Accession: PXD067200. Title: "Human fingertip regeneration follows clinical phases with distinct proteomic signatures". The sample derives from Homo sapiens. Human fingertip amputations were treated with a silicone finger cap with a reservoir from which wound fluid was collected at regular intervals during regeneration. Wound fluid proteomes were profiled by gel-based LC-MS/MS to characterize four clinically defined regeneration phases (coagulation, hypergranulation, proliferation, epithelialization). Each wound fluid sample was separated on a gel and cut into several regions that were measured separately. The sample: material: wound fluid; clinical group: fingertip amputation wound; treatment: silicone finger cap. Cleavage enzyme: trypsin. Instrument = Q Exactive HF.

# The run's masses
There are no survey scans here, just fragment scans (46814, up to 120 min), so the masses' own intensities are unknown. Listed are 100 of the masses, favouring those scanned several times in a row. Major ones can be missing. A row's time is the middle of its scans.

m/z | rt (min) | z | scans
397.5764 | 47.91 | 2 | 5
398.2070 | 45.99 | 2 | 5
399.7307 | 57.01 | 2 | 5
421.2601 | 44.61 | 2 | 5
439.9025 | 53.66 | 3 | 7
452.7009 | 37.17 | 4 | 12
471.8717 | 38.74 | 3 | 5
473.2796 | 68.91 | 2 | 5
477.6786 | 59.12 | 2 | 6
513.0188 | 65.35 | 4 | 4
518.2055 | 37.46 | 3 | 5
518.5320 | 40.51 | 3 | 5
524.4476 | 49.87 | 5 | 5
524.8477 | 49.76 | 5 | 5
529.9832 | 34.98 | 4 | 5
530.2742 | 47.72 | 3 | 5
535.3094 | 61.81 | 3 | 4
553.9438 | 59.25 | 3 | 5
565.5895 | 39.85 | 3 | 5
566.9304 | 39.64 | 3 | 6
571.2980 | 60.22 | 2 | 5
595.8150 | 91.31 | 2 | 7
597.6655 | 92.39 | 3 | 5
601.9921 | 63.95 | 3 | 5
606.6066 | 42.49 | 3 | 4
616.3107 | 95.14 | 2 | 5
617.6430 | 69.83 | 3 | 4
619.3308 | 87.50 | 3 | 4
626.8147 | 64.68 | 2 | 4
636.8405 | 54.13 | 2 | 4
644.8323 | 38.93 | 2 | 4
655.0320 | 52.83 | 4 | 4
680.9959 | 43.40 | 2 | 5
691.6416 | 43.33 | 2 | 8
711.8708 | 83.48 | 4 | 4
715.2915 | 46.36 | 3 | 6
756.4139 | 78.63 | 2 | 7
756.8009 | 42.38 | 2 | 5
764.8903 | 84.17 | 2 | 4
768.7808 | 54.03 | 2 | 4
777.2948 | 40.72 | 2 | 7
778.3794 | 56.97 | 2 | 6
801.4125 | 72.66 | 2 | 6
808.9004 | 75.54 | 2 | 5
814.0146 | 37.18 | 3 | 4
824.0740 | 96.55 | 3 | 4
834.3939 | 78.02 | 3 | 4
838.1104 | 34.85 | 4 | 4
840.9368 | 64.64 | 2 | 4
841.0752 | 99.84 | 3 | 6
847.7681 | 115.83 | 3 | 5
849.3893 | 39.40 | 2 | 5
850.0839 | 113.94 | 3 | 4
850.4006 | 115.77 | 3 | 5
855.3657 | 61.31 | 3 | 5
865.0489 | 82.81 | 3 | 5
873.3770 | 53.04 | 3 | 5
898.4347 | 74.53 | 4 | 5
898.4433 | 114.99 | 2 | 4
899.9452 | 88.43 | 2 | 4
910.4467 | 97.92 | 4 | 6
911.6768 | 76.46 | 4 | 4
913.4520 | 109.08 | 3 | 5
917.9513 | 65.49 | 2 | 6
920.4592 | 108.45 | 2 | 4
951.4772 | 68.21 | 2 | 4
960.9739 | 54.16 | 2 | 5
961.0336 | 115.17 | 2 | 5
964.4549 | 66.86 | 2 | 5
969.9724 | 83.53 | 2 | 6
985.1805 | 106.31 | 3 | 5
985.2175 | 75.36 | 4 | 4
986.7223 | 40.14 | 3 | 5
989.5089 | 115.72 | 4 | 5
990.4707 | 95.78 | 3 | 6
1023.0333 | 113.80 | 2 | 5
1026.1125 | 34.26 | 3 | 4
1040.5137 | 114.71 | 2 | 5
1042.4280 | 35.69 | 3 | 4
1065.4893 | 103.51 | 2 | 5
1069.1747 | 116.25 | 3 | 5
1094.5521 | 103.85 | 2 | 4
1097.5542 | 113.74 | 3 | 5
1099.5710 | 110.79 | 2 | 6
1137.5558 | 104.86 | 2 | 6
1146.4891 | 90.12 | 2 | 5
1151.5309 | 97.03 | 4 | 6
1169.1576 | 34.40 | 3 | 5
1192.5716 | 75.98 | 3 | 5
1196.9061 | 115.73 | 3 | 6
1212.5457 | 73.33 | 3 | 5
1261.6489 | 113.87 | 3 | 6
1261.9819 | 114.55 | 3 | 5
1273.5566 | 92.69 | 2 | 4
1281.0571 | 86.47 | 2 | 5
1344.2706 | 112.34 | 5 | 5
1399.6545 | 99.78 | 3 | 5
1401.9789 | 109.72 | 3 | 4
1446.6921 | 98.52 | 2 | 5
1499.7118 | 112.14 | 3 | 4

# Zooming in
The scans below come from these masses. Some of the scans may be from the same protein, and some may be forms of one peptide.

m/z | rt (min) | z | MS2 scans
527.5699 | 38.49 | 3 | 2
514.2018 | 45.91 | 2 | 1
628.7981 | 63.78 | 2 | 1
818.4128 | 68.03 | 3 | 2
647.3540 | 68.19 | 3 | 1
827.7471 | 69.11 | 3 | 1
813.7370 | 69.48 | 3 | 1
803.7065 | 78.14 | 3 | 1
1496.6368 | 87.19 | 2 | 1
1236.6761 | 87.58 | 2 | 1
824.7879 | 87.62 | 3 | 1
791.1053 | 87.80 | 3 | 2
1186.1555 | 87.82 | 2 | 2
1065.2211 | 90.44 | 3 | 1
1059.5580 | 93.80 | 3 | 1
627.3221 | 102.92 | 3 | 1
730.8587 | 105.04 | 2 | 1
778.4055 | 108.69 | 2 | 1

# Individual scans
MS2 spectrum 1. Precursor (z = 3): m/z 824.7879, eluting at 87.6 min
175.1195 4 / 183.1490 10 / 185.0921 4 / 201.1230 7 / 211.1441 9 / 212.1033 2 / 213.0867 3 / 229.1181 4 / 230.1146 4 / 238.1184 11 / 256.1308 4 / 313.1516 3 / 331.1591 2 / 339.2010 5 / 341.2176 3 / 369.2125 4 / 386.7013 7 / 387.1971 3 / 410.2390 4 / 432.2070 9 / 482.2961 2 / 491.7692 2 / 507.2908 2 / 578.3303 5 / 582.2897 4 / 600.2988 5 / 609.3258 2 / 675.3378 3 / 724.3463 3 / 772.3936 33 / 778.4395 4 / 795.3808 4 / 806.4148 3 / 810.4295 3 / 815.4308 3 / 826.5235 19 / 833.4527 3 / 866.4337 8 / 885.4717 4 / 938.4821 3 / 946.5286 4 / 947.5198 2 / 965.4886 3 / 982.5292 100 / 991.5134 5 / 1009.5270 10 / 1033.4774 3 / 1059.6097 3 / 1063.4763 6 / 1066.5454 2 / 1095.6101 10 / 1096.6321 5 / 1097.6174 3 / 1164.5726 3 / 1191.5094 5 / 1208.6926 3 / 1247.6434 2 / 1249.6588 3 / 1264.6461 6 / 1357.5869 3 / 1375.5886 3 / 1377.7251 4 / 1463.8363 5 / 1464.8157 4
Annotated peaks: 175.1195: y(1) +R; 675.3378: y(6); 772.3936: y(7) +P; 386.7013: y(7)(2+); 885.4717: y(8) +L; 982.5292: y(9) +P; 491.7692: y(9)(2+); 1095.6101: y(10) +L; 1208.6926: y(11) +I; 1463.8363: y(14) +PSA; 331.1591: b(3) +TTQ; 432.2070: b(4) +T; 600.2988: b(6) +PA; 810.4295: b(8) +PI; 938.4821: b(9) +Q; 1009.5270: b(10) +A; 1264.6461: b(13) +PSA; 1377.7251: b(14) +I; 965.4886: y(9)-17; 185.0921: b(2)-18; 313.1516: b(3)-18; 582.2897: b(6)-18; 991.5134: b(10)-18; 1247.6434: b(13)-17; 183.1490: int(PI-28); 201.1230: int(VE-28); 211.1441: int(PI); 212.1033: int(TQ-18); 229.1181: int(VE); 230.1146: int(TQ); 339.2010: int(PIQ); 369.2125: int(PSAI); 410.2390: int(APIQ); 482.2961: int(PSAIL); 507.2908: int(PAPIQ); 578.3303: int(PAPIQA)
Proposed peptide: TTQTPAPIQAPSAILPLPGQSVER
Reliability: firm
From: Inter-alpha-trypsin inhibitor heavy chain H4 (ITIH4, Q14624)

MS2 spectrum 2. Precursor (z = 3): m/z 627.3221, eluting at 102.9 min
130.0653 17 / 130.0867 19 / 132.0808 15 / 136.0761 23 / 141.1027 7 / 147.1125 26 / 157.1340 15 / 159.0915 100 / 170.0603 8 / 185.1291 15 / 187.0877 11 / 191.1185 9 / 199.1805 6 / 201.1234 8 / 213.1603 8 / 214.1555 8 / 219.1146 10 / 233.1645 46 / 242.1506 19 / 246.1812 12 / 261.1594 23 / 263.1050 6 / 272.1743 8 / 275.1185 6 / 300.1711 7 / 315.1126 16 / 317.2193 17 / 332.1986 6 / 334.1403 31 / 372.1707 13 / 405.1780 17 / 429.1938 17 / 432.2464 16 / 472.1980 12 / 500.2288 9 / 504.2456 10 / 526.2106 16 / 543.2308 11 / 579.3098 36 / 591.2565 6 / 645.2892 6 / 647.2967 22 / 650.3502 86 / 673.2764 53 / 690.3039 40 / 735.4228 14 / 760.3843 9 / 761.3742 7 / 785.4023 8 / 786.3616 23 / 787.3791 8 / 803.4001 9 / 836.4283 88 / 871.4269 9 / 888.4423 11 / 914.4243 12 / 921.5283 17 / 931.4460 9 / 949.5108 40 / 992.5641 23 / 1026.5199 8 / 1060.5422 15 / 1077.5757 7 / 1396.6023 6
Annotated peaks: 147.1125: y(1) +K; 246.1812: y(2) +V; 317.2193: y(3) +A; 432.2464: y(4) +D; 579.3098: y(5) +F; 650.3502: y(6) +A; 836.4283: y(7) +W; 949.5108: y(8) +L; 1077.5757: y(9) +Q; 315.1126: b(3) +GPC[Carbamidomethyl]; 472.1980: b(4) +R[Deamidated]; 543.2308: b(5) +A; 690.3039: b(6) +F; 931.4460: b(8) +IQ; 130.0867: y(1)-17; 1060.5422: y(9)-17; 526.2106: b(5)-17; 673.2764: b(6)-17; 786.3616: b(7)-17; 914.4243: b(8)-17; 1026.5199: b(9)-18; 191.1185: int(AF-28); 214.1555: int(IQ-28); 219.1146: int(AF); 233.1645: int(FI-28); 242.1506: int(IQ); 261.1594: int(FI); 263.1050: int(FD); 272.1743: int(LW-28); 300.1711: int(LW); 332.1986: int(AFI); 334.1403: int(AFD); 405.1780: int(AFDA); 159.0915: W immonium
Proposed peptide: GPC[Carbamidomethyl]R[Deamidated]AFIQLWAFDAVK
Reliability: good
From: Protein AMBP (AMBP, P02760)

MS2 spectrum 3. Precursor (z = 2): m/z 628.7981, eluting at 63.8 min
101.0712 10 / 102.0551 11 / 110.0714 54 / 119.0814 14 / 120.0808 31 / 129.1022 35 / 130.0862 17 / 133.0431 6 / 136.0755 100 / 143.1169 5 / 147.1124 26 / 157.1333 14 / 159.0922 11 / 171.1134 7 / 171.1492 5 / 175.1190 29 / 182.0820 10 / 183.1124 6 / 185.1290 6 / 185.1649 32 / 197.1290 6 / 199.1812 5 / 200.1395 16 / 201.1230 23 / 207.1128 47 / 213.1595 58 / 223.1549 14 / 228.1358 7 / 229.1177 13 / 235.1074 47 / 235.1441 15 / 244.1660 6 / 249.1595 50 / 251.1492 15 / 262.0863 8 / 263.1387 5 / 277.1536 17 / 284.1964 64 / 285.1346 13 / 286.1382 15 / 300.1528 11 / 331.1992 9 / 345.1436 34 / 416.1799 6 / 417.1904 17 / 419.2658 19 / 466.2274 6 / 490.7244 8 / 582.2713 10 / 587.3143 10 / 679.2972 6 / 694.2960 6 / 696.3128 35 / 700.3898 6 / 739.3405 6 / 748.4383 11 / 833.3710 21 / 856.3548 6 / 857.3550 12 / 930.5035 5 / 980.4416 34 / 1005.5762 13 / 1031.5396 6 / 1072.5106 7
Annotated peaks: 175.1190: y(1) +R; 582.2713: y(4) +FME; 696.3128: y(5) +N; 833.3710: y(6) +H; 417.1904: y(6)(2+); 980.4416: y(7) +F; 490.7244: y(7)(2+); 277.1536: b(2) +YI; 249.1595: a(2); 102.0551: E immonium; 110.0714: H immonium; 120.0808: F immonium; 136.0755: Y immonium
Proposed peptide: YIFHNFMER
Reliability: firm
From: Inter-alpha-trypsin inhibitor heavy chain H4 (ITIH4, Q14624)

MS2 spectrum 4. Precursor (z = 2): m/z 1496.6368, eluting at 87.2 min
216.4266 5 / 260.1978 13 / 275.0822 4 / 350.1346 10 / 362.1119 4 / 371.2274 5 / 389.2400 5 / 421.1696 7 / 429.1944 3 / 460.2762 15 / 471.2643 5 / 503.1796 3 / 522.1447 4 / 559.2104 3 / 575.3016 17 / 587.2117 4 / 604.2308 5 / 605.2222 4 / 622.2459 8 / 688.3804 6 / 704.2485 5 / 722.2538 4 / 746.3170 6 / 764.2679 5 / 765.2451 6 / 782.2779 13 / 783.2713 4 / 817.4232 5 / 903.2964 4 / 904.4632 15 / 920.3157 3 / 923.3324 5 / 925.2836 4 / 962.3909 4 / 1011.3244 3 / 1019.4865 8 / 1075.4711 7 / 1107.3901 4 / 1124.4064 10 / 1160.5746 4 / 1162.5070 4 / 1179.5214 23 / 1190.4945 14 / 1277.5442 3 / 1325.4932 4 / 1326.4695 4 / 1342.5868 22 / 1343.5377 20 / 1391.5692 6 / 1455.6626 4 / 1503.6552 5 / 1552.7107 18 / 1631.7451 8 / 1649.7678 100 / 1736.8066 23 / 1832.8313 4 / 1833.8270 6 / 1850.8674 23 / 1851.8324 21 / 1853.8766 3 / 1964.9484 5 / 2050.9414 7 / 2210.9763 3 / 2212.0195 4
Annotated peaks: 260.1978: y(2) +LK; 389.2400: y(3) +E; 460.2762: y(4) +A; 575.3016: y(5) +D; 688.3804: y(6) +I; 817.4232: y(7) +E; 904.4632: y(8) +S; 1019.4865: y(9) +D; 1179.5214: y(10) +C[Carbamidomethyl]; 1342.5868: y(11) +Y; 1455.6626: y(12) +L; 1552.7107: y(13) +P; 1649.7678: y(14) +P; 1736.8066: y(15) +S; 1850.8674: y(16) +N; 2050.9414: y(18) +SI; 2210.9763: y(19) +C[Carbamidomethyl]; 350.1346: b(3) +SDF; 421.1696: b(4) +A; 622.2459: b(6) +SN; 782.2779: b(7) +C[Carbamidomethyl]; 371.2274: y(3)-18; 1162.5070: y(10)-17; 1631.7451: y(14)-18; 1832.8313: y(16)-18; 1833.8270: y(16)-17; 1277.5442: y(22)-18(2+); 604.2308: b(6)-18; 605.2222: b(6)-17; 764.2679: b(7)-18; 765.2451: b(7)-17; 925.2836: b(8)-17; 1011.3244: b(9)-18; 1124.4064: b(10)-18; 1325.4932: b(12)-18; 1326.4695: b(12)-17; 275.0822: int(NC[Carbamidomethyl]); 362.1119: int(SNC[Carbamidomethyl]); 429.1944: int(EIDA); 522.1447: int(SNC[Carbamidomethyl]C[Carbamidomethyl]); 746.3170: int(PPLYC[Carbamidomethyl]D)
Proposed peptide: SDFASNC[Carbamidomethyl]C[Carbamidomethyl]SINSPPLYC[Carbamidomethyl]DSEIDAELK
Reliability: firm
From: Vitamin D-binding protein (GC, P02774)

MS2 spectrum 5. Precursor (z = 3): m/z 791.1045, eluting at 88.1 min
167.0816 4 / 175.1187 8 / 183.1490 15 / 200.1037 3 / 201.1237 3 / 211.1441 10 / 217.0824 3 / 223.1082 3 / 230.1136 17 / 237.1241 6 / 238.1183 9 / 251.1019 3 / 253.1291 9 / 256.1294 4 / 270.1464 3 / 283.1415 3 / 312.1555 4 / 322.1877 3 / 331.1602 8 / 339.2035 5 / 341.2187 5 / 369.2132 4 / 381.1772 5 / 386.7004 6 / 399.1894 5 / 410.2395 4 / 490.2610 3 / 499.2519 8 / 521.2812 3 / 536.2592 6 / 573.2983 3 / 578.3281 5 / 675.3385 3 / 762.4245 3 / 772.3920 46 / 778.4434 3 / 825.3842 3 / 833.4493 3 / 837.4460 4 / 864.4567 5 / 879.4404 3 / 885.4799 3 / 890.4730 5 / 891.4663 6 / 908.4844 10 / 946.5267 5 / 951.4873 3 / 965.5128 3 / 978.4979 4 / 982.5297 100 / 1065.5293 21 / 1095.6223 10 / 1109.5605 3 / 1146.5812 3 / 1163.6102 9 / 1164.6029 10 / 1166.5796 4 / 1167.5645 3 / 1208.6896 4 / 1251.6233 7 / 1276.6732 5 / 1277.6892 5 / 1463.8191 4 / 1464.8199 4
Relative to scan 1, this peptide measures about 101.05 Da lighter. The peaks in common include that scan's y(6), y(7), y(7)(2+), y(8), y(9), y(10), y(11) and y(14). Moved by the same mass: scan 1's b(3) to 230.1136 (b(2) here), b(4) to 331.1602 (b(3) here), b(6) to 499.2519 (b(5) here), b(9) to 837.4460 (b(8) here), b(10) to 908.4844 (b(9) here).
Annotated peaks: 175.1187: y(1) +R; 490.2610: y(4) +SVE; 675.3385: y(6) +GQ; 772.3920: y(7) +P; 386.7004: y(7)(2+); 885.4799: y(8) +L; 982.5297: y(9) +P; 1095.6223: y(10) +L; 1208.6896: y(11) +I; 1463.8191: y(14) +PSA; 230.1136: b(2) +TQ; 331.1602: b(3) +T; 499.2519: b(5) +PA; 837.4460: b(8) +PIQ; 908.4844: b(9) +A; 1163.6102: b(12) +PSA; 1276.6732: b(13) +I; 237.1241: y(4)-17(2+); 965.5128: y(9)-17; 890.4730: b(9)-18; 891.4663: b(9)-17; 1146.5812: b(12)-17; 183.1490: int(PI-28); 200.1037: int(QA); 211.1441: int(PI); 238.1183: int(APS-18); 256.1294: int(APS); 270.1464: int(TPA); 283.1415: int(PGQ); 339.2035: int(PIQ); 369.2132: int(PSAI); 410.2395: int(APIQ); 578.3281: int(PAPIQA); 1464.8199: y(14) 13C
Proposed peptide: TQTPAPIQAPSAILPLPGQSVER
Reliability: firm
From: Inter-alpha-trypsin inhibitor heavy chain H4 (ITIH4, Q14624)

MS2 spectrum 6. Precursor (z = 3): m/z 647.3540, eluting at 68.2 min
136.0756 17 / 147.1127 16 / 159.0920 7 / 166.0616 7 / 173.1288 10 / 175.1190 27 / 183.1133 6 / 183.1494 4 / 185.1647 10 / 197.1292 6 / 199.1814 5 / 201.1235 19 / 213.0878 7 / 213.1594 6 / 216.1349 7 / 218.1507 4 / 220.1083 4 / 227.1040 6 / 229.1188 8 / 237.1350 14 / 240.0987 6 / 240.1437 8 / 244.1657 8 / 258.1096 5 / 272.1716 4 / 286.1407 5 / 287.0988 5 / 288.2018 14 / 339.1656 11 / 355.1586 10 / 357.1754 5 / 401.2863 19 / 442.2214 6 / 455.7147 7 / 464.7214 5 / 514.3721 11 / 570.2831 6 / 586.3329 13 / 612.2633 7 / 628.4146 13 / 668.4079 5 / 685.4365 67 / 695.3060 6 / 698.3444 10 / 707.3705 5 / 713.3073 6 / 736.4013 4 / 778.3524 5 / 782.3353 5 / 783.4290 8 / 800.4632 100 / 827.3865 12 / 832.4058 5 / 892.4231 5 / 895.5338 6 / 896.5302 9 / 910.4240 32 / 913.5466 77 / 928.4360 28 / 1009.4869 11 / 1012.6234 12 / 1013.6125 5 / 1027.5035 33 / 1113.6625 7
Annotated peaks: 175.1190: y(1) +R; 288.2018: y(2) +I; 401.2863: y(3) +I; 514.3721: y(4) +L; 628.4146: y(5) +N; 685.4365: y(6) +G; 800.4632: y(7) +D; 913.5466: y(8) +L; 1012.6234: y(9) +V; 1113.6625: y(10) +T; 216.1349: b(2) +KS; 570.2831: b(5) +PEQ; 698.3444: b(6) +Q; 827.3865: b(7) +E; 928.4360: b(8) +T; 464.7214: b(8)(2+); 1027.5035: b(9) +V; 668.4079: y(6)-17; 783.4290: y(7)-17; 895.5338: y(8)-18; 896.5302: y(8)-17; 910.4240: b(8)-18; 455.7147: b(8)-18(2+); 1009.4869: b(9)-18; 173.1288: int(TV-28); 183.1133: int(TV-18); 185.1647: int(VL-28); 201.1235: int(TV); 213.1594: int(VL); 227.1040: int(PE); 229.1188: int(LD); 240.0987: int(EQ-18); 258.1096: int(EQ); 286.1407: int(LDG); 287.0988: int(DGN); 355.1586: int(PEQ); 612.2633: int(PEQQE); 713.3073: int(PEQQET)
Proposed peptide: KSPEQQETVLDGNLIIR
Reliability: firm
From: Inter-alpha-trypsin inhibitor heavy chain H4 (ITIH4, Q14624)

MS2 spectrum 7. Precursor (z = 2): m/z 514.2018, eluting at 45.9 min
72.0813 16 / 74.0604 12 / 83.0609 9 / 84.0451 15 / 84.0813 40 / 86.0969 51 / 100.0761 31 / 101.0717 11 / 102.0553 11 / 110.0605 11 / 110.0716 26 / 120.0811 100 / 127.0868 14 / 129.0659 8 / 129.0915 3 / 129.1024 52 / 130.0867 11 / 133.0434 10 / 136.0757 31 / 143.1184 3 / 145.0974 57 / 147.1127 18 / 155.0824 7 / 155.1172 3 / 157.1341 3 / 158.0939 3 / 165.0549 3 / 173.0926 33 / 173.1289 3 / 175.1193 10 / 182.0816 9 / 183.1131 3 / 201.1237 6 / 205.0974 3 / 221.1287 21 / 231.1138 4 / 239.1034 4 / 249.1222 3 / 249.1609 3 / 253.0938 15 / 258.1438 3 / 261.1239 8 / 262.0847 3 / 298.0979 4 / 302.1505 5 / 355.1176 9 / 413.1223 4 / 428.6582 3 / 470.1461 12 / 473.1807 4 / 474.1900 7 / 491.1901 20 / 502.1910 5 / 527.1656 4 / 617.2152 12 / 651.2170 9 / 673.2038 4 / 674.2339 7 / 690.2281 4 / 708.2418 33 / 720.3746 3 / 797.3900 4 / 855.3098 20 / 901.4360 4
Annotated peaks: 182.0816: y(1) +Y; 239.1034: y(2) +G; 491.1901: y(4) +HD; 651.2170: y(5) +C[Carbamidomethyl]; 708.2418: y(6) +G; 855.3098: y(7) +F; 173.0926: b(2) +AT; 473.1807: y(4)-18; 690.2281: y(6)-18; 155.0824: b(2)-18; 302.1505: b(3)-18; 145.0974: a(2); 205.0974: int(FG); 221.1287: int(TF-28); 231.1138: int(TF-18); 249.1222: int(TF); 253.0938: int(HD); 298.0979: int(C[Carbamidomethyl]H); 355.1176: int(GC[Carbamidomethyl]H); 413.1223: int(C[Carbamidomethyl]HD); 470.1461: int(GC[Carbamidomethyl]HD); 502.1910: int(FGC[Carbamidomethyl]H); 74.0604: T immonium; 110.0716: H immonium; 120.0811: F immonium; 133.0434: C(cam) immonium; 136.0757: Y immonium
Proposed peptide: ATFGC[Carbamidomethyl]HDGY
Reliability: firm
From: Beta-2-glycoprotein 1 (APOH, P02749)

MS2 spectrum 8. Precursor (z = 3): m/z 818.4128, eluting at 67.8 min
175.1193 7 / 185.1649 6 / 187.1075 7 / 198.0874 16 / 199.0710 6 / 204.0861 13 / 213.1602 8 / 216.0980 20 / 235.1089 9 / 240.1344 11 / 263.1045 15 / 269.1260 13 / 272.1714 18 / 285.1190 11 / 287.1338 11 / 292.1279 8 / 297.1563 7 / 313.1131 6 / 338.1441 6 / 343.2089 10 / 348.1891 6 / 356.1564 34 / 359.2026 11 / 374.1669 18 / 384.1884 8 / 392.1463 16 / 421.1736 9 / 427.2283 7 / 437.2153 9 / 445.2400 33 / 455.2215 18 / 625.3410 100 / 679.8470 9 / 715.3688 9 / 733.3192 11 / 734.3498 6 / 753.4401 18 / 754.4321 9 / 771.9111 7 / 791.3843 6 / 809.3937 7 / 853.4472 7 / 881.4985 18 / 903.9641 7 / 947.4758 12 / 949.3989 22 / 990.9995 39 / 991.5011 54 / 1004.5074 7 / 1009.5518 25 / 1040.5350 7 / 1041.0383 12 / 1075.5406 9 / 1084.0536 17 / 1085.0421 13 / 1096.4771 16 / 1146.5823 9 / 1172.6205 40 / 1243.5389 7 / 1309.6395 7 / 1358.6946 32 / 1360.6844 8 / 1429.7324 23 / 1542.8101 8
Annotated peaks: nothing assigned
Proposed peptide: not identified

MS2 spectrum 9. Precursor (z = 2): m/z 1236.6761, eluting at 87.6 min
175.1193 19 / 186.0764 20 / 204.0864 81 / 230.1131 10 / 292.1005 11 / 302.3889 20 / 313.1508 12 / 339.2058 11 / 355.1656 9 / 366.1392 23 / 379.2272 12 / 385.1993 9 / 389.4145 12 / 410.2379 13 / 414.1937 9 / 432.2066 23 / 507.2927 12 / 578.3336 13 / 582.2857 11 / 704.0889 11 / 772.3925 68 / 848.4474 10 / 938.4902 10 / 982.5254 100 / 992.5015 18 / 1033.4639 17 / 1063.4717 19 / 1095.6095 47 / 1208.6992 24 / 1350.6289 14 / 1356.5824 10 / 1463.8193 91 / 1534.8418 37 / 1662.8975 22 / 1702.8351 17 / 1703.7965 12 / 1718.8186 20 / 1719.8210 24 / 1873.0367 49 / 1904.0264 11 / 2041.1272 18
The same neutral mass as scan 1, in a different charge state and at about the same time. The peaks in common include scan 1's b(4), b(9), y(1), y(7), y(9), y(10), y(11) and y(14).
Annotated peaks: 175.1193: y(1) +R; 772.3925: y(7); 982.5254: y(9) +PL; 1095.6095: y(10) +L; 1208.6992: y(11) +I; 1463.8193: y(14) +PSA; 1534.8418: y(15) +A; 1662.8975: y(16) +Q; 1873.0367: y(18) +PI; 2041.1272: y(20) +PA; 432.2066: b(4); 938.4902: b(9); 313.1508: b(3)-18; 414.1937: b(4)-18; 582.2857: b(6)-18; 992.5015: b(10)-17; 230.1131: int(TQ); 410.2379: int(APIQ); 507.2927: int(PAPIQ)
Proposed peptide: TTQTPAPIQAPSAILPLPGQSVER
Reliability: good
From: Inter-alpha-trypsin inhibitor heavy chain H4 (ITIH4, Q14624)

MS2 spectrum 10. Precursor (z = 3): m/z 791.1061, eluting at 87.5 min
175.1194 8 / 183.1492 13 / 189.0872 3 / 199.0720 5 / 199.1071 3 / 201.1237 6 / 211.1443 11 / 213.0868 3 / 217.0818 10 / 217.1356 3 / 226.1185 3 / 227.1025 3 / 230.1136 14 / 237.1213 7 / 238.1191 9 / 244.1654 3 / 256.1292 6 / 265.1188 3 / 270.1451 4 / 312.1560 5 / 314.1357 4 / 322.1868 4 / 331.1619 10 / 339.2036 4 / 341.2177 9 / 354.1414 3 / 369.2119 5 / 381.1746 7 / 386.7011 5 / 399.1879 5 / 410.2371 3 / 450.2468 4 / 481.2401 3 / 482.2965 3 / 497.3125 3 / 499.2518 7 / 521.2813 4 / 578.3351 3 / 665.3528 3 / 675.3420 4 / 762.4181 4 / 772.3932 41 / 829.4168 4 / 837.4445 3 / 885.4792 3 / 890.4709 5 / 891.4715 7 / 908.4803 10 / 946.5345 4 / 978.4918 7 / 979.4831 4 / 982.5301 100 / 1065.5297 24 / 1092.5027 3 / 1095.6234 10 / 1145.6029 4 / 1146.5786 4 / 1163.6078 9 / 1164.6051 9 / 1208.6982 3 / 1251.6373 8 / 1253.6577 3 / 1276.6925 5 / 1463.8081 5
Same precursor as scan 5. Recurring here: that scan's y(6), y(7), y(7)(2+), y(8), y(9), y(10), y(11) and y(14).
Annotated peaks: 175.1194: y(1) +R; 675.3420: y(6); 772.3932: y(7) +P; 386.7011: y(7)(2+); 885.4792: y(8) +L; 982.5301: y(9) +P; 1095.6234: y(10) +L; 1208.6982: y(11) +I; 1463.8081: y(14) +PSA; 230.1136: b(2) +TQ; 331.1619: b(3) +T; 499.2518: b(5) +PA; 837.4445: b(8) +PIQ; 908.4803: b(9) +A; 1163.6078: b(12) +PSA; 1276.6925: b(13) +I; 237.1213: y(4)-17(2+); 213.0868: b(2)-17; 314.1357: b(3)-17; 481.2401: b(5)-18; 890.4709: b(9)-18; 1145.6029: b(12)-18; 1146.5786: b(12)-17; 183.1492: int(PI-28); 199.1071: int(TP); 211.1443: int(PI); 238.1191: int(APS-18); 256.1292: int(APS); 270.1451: int(TPA); 339.2036: int(PIQ); 369.2119: int(PSAI); 410.2371: int(APIQ); 482.2965: int(PSAIL); 1164.6051: b(12) 13C
Proposed peptide: TQTPAPIQAPSAILPLPGQSVER
Reliability: firm
From: Inter-alpha-trypsin inhibitor heavy chain H4 (ITIH4, Q14624)

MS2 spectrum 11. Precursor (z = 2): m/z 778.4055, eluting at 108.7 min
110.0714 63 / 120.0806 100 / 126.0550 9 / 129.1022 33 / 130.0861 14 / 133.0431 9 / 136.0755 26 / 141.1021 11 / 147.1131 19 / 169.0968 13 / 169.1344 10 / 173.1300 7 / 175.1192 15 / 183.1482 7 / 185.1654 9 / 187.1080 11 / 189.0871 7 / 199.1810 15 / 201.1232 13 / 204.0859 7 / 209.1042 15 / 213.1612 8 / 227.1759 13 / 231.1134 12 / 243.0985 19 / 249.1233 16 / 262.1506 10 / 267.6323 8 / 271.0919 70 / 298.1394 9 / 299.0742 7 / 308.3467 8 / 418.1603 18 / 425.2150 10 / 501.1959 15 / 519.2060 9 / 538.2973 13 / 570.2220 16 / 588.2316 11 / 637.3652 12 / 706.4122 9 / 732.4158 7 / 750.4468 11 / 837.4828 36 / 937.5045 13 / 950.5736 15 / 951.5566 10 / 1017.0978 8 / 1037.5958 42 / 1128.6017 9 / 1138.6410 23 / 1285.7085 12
Annotated peaks: 175.1192: y(1) +R; 262.1506: y(2) +S; 425.2150: y(3) +Y; 538.2973: y(4) +L; 637.3652: y(5) +V; 750.4468: y(6) +L; 837.4828: y(7) +S; 950.5736: y(8) +L; 1037.5958: y(9) +S; 1138.6410: y(10) +T; 1285.7085: y(11) +F; 271.0919: b(2) +[Delta:H(2)C(2)]-ED; 418.1603: b(3) +F; 519.2060: b(4) +T; 501.1959: b(4)-18; 588.2316: b(5)-18; 243.0985: a(2); 173.1300: int(SL-28); 185.1654: int(LV-28); 189.0871: int(TS); 201.1232: int(SL); 213.1612: int(LV); 231.1134: int(FT-18); 249.1233: int(FT); 120.0806: F immonium; 136.0755: Y immonium
Proposed peptide: [Delta:H(2)C(2)]-EDFTSLSLVLYSR
Reliability: good
From: Vitamin D-binding protein (GC, P02774)

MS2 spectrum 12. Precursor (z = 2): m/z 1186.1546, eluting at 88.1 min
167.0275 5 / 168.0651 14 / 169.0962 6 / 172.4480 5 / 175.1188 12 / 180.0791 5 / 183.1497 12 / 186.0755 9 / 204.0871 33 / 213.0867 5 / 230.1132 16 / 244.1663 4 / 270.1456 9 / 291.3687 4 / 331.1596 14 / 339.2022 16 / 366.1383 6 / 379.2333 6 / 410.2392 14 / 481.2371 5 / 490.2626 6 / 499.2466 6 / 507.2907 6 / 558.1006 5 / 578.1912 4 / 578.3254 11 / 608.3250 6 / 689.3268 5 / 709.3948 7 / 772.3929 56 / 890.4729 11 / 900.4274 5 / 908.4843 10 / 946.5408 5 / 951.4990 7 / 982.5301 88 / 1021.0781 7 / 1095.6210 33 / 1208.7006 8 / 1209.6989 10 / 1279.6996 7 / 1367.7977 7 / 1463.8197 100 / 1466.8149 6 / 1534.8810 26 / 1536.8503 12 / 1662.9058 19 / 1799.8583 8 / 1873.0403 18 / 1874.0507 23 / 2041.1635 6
Same neutral mass as scan 10, at another charge. Shared peaks include scan 10's b(5), b(9), y(1), y(7), y(9), y(10), y(11) and y(14).
Annotated peaks: 175.1188: y(1) +R; 490.2626: y(4) +SVE; 772.3929: y(7) +PGQ; 982.5301: y(9) +PL; 1095.6210: y(10) +L; 1208.7006: y(11) +I; 1463.8197: y(14) +PSA; 1534.8810: y(15) +A; 1662.9058: y(16) +Q; 1873.0403: y(18) +PI; 2041.1635: y(20) +PA; 1021.0781: y(20)(2+); 230.1132: b(2) +TQ; 331.1596: b(3) +T; 499.2466: b(5) +PA; 709.3948: b(7) +PI; 908.4843: b(9) +QA; 213.0867: b(2)-17; 481.2371: b(5)-18; 890.4729: b(9)-18; 169.0962: int(PA); 270.1456: int(TPA); 339.2022: int(PIQ); 379.2333: int(PAPI); 410.2392: int(APIQ); 507.2907: int(PAPIQ); 578.3254: int(PAPIQA); 1209.6989: y(11) 13C; 1874.0507: y(18) 13C
Proposed peptide: TQTPAPIQAPSAILPLPGQSVER
Reliability: firm
From: Inter-alpha-trypsin inhibitor heavy chain H4 (ITIH4, Q14624)

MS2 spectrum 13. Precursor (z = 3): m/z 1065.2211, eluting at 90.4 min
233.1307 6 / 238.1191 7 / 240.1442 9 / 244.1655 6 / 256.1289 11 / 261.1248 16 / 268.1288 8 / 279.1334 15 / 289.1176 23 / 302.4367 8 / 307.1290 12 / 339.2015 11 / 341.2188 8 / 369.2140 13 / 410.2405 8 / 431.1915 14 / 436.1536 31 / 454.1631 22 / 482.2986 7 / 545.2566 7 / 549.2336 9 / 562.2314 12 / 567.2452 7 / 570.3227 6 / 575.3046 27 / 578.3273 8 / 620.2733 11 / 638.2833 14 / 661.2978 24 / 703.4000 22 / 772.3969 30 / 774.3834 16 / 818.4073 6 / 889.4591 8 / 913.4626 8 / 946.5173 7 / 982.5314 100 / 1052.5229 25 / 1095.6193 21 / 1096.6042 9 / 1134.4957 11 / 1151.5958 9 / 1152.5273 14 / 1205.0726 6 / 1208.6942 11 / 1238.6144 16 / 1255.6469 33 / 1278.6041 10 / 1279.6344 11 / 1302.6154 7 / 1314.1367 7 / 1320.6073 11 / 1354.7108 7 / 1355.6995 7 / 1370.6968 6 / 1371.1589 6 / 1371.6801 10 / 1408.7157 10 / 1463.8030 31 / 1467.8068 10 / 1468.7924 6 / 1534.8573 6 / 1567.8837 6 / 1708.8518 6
Annotated peaks: 772.3969: y(7); 982.5314: y(9) +PL; 1095.6193: y(10) +L; 1208.6942: y(11) +I; 1463.8030: y(14) +PSA; 1534.8573: y(15) +A; 1152.5273: b(10); 1320.6073: b(12) +PA; 1134.4957: b(10)-18; 238.1191: int(APS-18); 256.1289: int(APS); 339.2015: int(PIQ); 369.2140: int(PSAI); 410.2405: int(APIQ); 482.2986: int(PSAIL); 578.3273: int(PAPIQA)
Proposed peptide: IEETTM[Oxidation]TTQTPAPIQAPSAILPLPGQSVER with an M+1 precursor
Reliability: good
From: Inter-alpha-trypsin inhibitor heavy chain H4 (ITIH4, Q14624)

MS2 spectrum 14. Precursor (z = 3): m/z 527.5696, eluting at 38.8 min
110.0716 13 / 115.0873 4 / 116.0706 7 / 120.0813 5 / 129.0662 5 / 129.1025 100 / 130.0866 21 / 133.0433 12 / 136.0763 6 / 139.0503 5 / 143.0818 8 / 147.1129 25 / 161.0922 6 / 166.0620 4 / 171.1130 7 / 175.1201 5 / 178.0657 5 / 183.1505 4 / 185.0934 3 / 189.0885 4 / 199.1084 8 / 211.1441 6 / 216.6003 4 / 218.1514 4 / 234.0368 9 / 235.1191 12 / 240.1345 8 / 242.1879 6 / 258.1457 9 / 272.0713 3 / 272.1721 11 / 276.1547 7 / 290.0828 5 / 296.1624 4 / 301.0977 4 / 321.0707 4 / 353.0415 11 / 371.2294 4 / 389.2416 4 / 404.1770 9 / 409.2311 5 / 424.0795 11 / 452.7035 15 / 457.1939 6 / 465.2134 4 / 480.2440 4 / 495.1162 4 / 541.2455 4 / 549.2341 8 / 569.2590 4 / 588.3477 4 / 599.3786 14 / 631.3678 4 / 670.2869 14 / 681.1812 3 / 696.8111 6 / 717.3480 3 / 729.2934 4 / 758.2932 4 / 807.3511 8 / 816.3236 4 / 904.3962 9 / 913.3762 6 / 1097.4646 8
Annotated peaks: 175.1201: y(1) +R; 272.1721: y(2) +P; 409.2311: y(3) +H; 569.2590: y(4) +C[Carbamidomethyl]; 729.2934: y(5) +C[Carbamidomethyl]; 816.3236: y(6) +S; 913.3762: y(7) +P; 457.1939: y(7)(2+); 1097.4646: y(9) +PS; 549.2341: y(9)(2+); 696.8111: y(12)(2+) +PPT; 189.0885: b(2) +ST; 161.0922: a(2); 258.1457: a(3); 110.0716: H immonium; 133.0433: C(cam) immonium
Proposed peptide: STPPTPSPSC[Carbamidomethyl]C[Carbamidomethyl]HPR
Reliability: firm
From: Immunoglobulin heavy constant alpha 1 (IGHA1, P01876)

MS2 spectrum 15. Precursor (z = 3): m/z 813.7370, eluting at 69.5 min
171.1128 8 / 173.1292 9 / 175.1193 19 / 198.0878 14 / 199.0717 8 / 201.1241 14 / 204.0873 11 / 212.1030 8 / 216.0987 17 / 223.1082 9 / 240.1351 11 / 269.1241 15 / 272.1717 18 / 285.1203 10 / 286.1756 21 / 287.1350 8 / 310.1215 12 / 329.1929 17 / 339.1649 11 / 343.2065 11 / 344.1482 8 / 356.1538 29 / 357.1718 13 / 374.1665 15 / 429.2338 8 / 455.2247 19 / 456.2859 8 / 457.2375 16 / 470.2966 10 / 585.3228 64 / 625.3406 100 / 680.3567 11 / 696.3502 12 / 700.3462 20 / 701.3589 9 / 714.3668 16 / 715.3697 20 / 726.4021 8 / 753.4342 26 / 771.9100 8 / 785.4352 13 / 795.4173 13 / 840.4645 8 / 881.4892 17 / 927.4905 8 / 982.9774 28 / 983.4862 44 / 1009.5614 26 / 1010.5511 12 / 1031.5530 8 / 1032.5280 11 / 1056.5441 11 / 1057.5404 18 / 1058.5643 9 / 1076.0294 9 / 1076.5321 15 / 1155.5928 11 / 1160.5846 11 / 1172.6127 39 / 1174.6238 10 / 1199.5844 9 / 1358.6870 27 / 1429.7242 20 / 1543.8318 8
Annotated peaks: 175.1193: y(1) +R; 272.1717: y(2) +P; 343.2065: y(3) +A; 625.3406: y(6) +PGQ; 753.4342: y(7) +K; 881.4892: y(8) +Q; 1009.5614: y(9) +Q; 1172.6127: y(10) +Y; 1358.6870: y(11) +W; 1429.7242: y(12) +A; 715.3697: y(12)(2+); 771.9100: y(13)(2+) +L; 287.1350: b(3) +ASQ; 374.1665: b(4) +S; 1155.5928: y(10)-17; 269.1241: b(3)-18; 356.1538: b(4)-18; 455.2247: b(5)-18; 198.0878: int(SQ-18); 216.0987: int(SQ)
Proposed peptide: ASQSVSSSYLAWYQQKPGQAPR
Reliability: firm
From: Immunoglobulin kappa variable 3-20 (IGKV3-20, P01619)

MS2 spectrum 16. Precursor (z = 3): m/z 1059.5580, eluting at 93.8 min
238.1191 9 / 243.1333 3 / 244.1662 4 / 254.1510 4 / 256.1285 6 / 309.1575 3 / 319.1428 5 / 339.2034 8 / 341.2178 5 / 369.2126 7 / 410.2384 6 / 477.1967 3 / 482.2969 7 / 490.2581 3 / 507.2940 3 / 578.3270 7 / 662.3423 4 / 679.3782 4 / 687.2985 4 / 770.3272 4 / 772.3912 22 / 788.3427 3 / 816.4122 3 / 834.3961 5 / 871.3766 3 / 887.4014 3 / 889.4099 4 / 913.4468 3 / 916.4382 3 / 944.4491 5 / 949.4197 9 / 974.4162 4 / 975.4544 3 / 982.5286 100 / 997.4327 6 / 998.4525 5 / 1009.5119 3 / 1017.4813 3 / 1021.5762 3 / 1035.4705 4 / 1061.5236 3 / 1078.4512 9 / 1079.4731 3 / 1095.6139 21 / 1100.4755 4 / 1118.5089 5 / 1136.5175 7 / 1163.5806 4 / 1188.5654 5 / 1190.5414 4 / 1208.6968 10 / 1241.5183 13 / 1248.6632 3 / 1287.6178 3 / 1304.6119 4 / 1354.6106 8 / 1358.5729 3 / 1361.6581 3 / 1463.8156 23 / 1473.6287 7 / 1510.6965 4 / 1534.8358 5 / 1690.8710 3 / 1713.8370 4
Compared with scan 1, this peptide measures about 704.31 Da heavier. Shared peaks include scan 1's y(7), y(9), y(10), y(11) and y(14). Shifted by that mass: that scan's b(3) to 1035.4705 (b(9) here), b(4) to 1136.5175 (b(10) here), b(6) to 1304.6119 (b(12) here), b(10) to 1713.8370 (b(16) here).
Annotated peaks: 490.2581: y(4); 772.3912: y(7) +PGQ; 982.5286: y(9) +PL; 1095.6139: y(10) +L; 1208.6968: y(11) +I; 1463.8156: y(14) +PSA; 1534.8358: y(15) +A; 243.1333: b(2) +IE; 1035.4705: b(9); 1136.5175: b(10) +T; 1304.6119: b(12) +PA; 1713.8370: b(16); 687.2985: b(6)-18; 788.3427: b(7)-18; 889.4099: b(8)-18; 1118.5089: b(10)-18; 238.1191: int(APS-18); 256.1285: int(APS); 339.2034: int(PIQ); 369.2126: int(PSAI); 410.2384: int(APIQ); 482.2969: int(PSAIL); 507.2940: int(PAPIQ); 578.3270: int(PAPIQA)
Proposed peptide: IEETTMTTQTPAPIQAPSAILPLPGQSVER
Reliability: good
From: Inter-alpha-trypsin inhibitor heavy chain H4 (ITIH4, Q14624)
Probably co-isolated: TYIYDHGFPYTDPVGVLYEDGDDTVATR, charge 3, m/z 1060.49; its peaks: 662.3423: y(6); 834.3961: y(8); 949.4197: y(9); 997.4327: b(8); 1241.5183: y(11); 1354.6106: y(12); 1473.6287: b(12); 1510.6965: y(14)

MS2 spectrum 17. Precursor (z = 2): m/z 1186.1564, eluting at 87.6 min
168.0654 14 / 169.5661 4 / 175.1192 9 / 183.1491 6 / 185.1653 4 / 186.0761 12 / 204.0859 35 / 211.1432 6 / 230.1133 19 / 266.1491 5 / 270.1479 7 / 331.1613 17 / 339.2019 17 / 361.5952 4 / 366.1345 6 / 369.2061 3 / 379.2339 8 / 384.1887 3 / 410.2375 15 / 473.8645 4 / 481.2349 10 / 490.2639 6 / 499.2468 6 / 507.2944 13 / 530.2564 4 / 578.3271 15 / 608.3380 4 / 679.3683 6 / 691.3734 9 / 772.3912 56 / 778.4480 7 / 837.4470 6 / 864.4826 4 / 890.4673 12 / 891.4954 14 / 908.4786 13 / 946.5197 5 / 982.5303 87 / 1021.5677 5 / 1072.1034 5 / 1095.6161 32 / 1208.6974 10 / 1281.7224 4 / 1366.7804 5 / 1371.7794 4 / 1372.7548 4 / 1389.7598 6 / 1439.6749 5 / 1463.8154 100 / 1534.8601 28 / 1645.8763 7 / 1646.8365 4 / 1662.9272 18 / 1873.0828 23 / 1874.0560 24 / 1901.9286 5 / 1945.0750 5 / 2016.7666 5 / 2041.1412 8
Same neutral mass as scan 10, in a different charge state and at about the same time. Shared peaks include scan 10's b(8), b(9), y(1), y(7), y(9), y(10), y(11) and y(14).
Annotated peaks: 175.1192: y(1) +R; 490.2639: y(4) +SVE; 772.3912: y(7) +PGQ; 982.5303: y(9) +PL; 1095.6161: y(10) +L; 1208.6974: y(11) +I; 1366.7804: y(13) +SA; 1463.8154: y(14) +P; 1534.8601: y(15) +A; 1662.9272: y(16) +Q; 1873.0828: y(18) +PI; 2041.1412: y(20) +PA; 230.1133: b(2) +TQ; 331.1613: b(3) +T; 499.2468: b(5) +PA; 837.4470: b(8) +PIQ; 908.4786: b(9) +A; 1389.7598: b(14); 1645.8763: y(16)-17; 481.2349: b(5)-18; 691.3734: b(7)-18; 890.4673: b(9)-18; 1371.7794: b(14)-18; 1372.7548: b(14)-17; 183.1491: int(PI-28); 211.1432: int(PI); 266.1491: int(PAP); 339.2019: int(PIQ); 379.2339: int(PAPI); 384.1887: int(QAPS); 410.2375: int(APIQ); 507.2944: int(PAPIQ); 578.3271: int(PAPIQA)
Proposed peptide: TQTPAPIQAPSAILPLPGQSVER
Reliability: firm
From: Inter-alpha-trypsin inhibitor heavy chain H4 (ITIH4, Q14624)

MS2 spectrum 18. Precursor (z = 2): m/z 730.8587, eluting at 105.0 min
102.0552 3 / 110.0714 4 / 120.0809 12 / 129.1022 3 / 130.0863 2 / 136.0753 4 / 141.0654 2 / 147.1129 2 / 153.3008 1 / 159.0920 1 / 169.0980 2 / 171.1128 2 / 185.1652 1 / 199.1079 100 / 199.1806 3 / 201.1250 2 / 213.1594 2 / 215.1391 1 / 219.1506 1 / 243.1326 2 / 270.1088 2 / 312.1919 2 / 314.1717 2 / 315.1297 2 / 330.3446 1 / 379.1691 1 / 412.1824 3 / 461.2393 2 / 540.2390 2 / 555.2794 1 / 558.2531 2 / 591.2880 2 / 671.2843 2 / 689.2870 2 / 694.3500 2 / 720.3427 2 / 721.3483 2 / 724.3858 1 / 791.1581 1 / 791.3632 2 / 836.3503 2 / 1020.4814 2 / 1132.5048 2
Annotated peaks: nothing assigned
Proposed peptide: unknown

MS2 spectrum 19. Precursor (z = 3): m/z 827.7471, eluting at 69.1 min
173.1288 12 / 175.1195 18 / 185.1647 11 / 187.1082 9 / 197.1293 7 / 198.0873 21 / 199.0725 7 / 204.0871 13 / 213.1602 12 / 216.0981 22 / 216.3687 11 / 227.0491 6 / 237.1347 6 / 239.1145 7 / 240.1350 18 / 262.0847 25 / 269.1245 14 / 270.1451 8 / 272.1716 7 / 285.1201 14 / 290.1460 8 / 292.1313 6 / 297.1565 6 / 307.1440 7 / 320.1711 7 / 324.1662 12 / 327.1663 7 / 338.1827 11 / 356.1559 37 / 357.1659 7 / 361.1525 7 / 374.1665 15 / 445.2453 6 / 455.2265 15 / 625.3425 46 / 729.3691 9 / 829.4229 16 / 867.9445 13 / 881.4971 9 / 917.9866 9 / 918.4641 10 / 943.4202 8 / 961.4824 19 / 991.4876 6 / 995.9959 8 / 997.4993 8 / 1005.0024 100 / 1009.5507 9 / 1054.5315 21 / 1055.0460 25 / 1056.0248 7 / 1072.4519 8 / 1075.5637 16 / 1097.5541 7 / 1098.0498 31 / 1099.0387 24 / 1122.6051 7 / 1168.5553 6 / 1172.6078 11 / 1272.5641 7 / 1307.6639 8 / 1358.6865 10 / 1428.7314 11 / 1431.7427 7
Annotated peaks: nothing assigned
Proposed peptide: none found

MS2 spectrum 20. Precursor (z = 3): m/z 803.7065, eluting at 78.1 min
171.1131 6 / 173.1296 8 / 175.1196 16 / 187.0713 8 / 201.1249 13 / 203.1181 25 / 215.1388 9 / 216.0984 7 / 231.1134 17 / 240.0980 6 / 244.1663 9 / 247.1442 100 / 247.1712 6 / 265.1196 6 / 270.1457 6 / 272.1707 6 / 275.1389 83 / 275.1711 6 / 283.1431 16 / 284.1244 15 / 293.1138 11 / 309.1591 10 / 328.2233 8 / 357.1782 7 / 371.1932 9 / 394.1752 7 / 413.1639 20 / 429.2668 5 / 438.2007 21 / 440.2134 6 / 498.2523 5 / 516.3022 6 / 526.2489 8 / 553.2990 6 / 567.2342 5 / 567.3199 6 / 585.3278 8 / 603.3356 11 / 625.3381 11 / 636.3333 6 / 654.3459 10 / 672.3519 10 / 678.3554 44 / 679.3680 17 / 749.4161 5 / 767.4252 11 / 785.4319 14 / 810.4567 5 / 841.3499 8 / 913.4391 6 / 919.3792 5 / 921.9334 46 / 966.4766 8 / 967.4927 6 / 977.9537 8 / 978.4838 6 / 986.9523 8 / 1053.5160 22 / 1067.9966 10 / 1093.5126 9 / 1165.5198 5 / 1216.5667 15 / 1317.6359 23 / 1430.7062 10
Annotated peaks: 175.1196: y(1) +R; 678.3554: y(6); 966.4766: y(8) +C[Carbamidomethyl]K; 1053.5160: y(9) +S; 1216.5667: y(10) +Y; 1317.6359: y(11) +T; 1430.7062: y(12) +I; 921.9334: y(16)(2+); 1067.9966: y(18)(2+) +YE; 275.1389: b(2) +[Delta:H(2)C(2)]-TF; 438.2007: b(3) +Y; 567.2342: b(4) +E; 913.4391: y(16)-17(2+); 977.9537: y(17)-17(2+); 247.1442: a(2); 187.0713: int(GE); 215.1388: int(IT); 265.1196: int(TY); 284.1244: int(EPG); 293.1138: int(YE); 413.1639: int(EPGE); 526.2489: int(PGEEI)
Proposed peptide: [Delta:H(2)C(2)]-TFYEPGEEITYSC[Carbamidomethyl]KPGYVSR
Reliability: fair
From: Beta-2-glycoprotein 1 (APOH, P02749), if the peptide is right

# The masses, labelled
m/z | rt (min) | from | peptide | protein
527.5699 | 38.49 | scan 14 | STPPTPSPSC[Carbamidomethyl]C[Carbamidomethyl]HPR | IGHA1
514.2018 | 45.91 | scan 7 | ATFGC[Carbamidomethyl]HDGY | APOH
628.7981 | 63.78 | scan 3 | YIFHNFMER | ITIH4
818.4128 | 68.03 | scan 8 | unassigned | -
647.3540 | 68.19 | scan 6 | KSPEQQETVLDGNLIIR | ITIH4
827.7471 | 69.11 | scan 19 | unassigned | -
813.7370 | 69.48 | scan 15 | ASQSVSSSYLAWYQQKPGQAPR | IGKV3-20
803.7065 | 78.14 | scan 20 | [Delta:H(2)C(2)]-TFYEPGEEITYSC[Carbamidomethyl]KPGYVSR (uncertain) | APOH, if the peptide is right
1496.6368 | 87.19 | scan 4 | SDFASNC[Carbamidomethyl]C[Carbamidomethyl]SINSPPLYC[Carbamidomethyl]DSEIDAELK | GC
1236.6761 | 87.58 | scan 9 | TTQTPAPIQAPSAILPLPGQSVER | ITIH4
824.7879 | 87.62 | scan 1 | TTQTPAPIQAPSAILPLPGQSVER | ITIH4
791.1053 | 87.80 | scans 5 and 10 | TQTPAPIQAPSAILPLPGQSVER | ITIH4
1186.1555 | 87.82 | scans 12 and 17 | TQTPAPIQAPSAILPLPGQSVER | ITIH4
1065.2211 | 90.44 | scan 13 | IEETTM[Oxidation]TTQTPAPIQAPSAILPLPGQSVER with an M+1 precursor | ITIH4
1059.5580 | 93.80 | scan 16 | IEETTMTTQTPAPIQAPSAILPLPGQSVER | ITIH4
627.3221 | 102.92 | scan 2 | GPC[Carbamidomethyl]R[Deamidated]AFIQLWAFDAVK | AMBP
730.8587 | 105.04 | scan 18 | unassigned | -
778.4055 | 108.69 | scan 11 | [Delta:H(2)C(2)]-EDFTSLSLVLYSR | GC

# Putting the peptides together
- Scans 1, 3, 5, 6, 9, 10, 12, 13, 16 and 17: 5 peptides of Inter-alpha-trypsin inhibitor heavy chain H4 (ITIH4, Q14624). These scans cover residues 224-240, 538-546 and 716-745 of its 930 residues.
- Scans 4 and 11: 2 peptides of Vitamin D-binding protein (GC, P02774). These scans cover residues 38-50 and 446-471 of its 474 residues.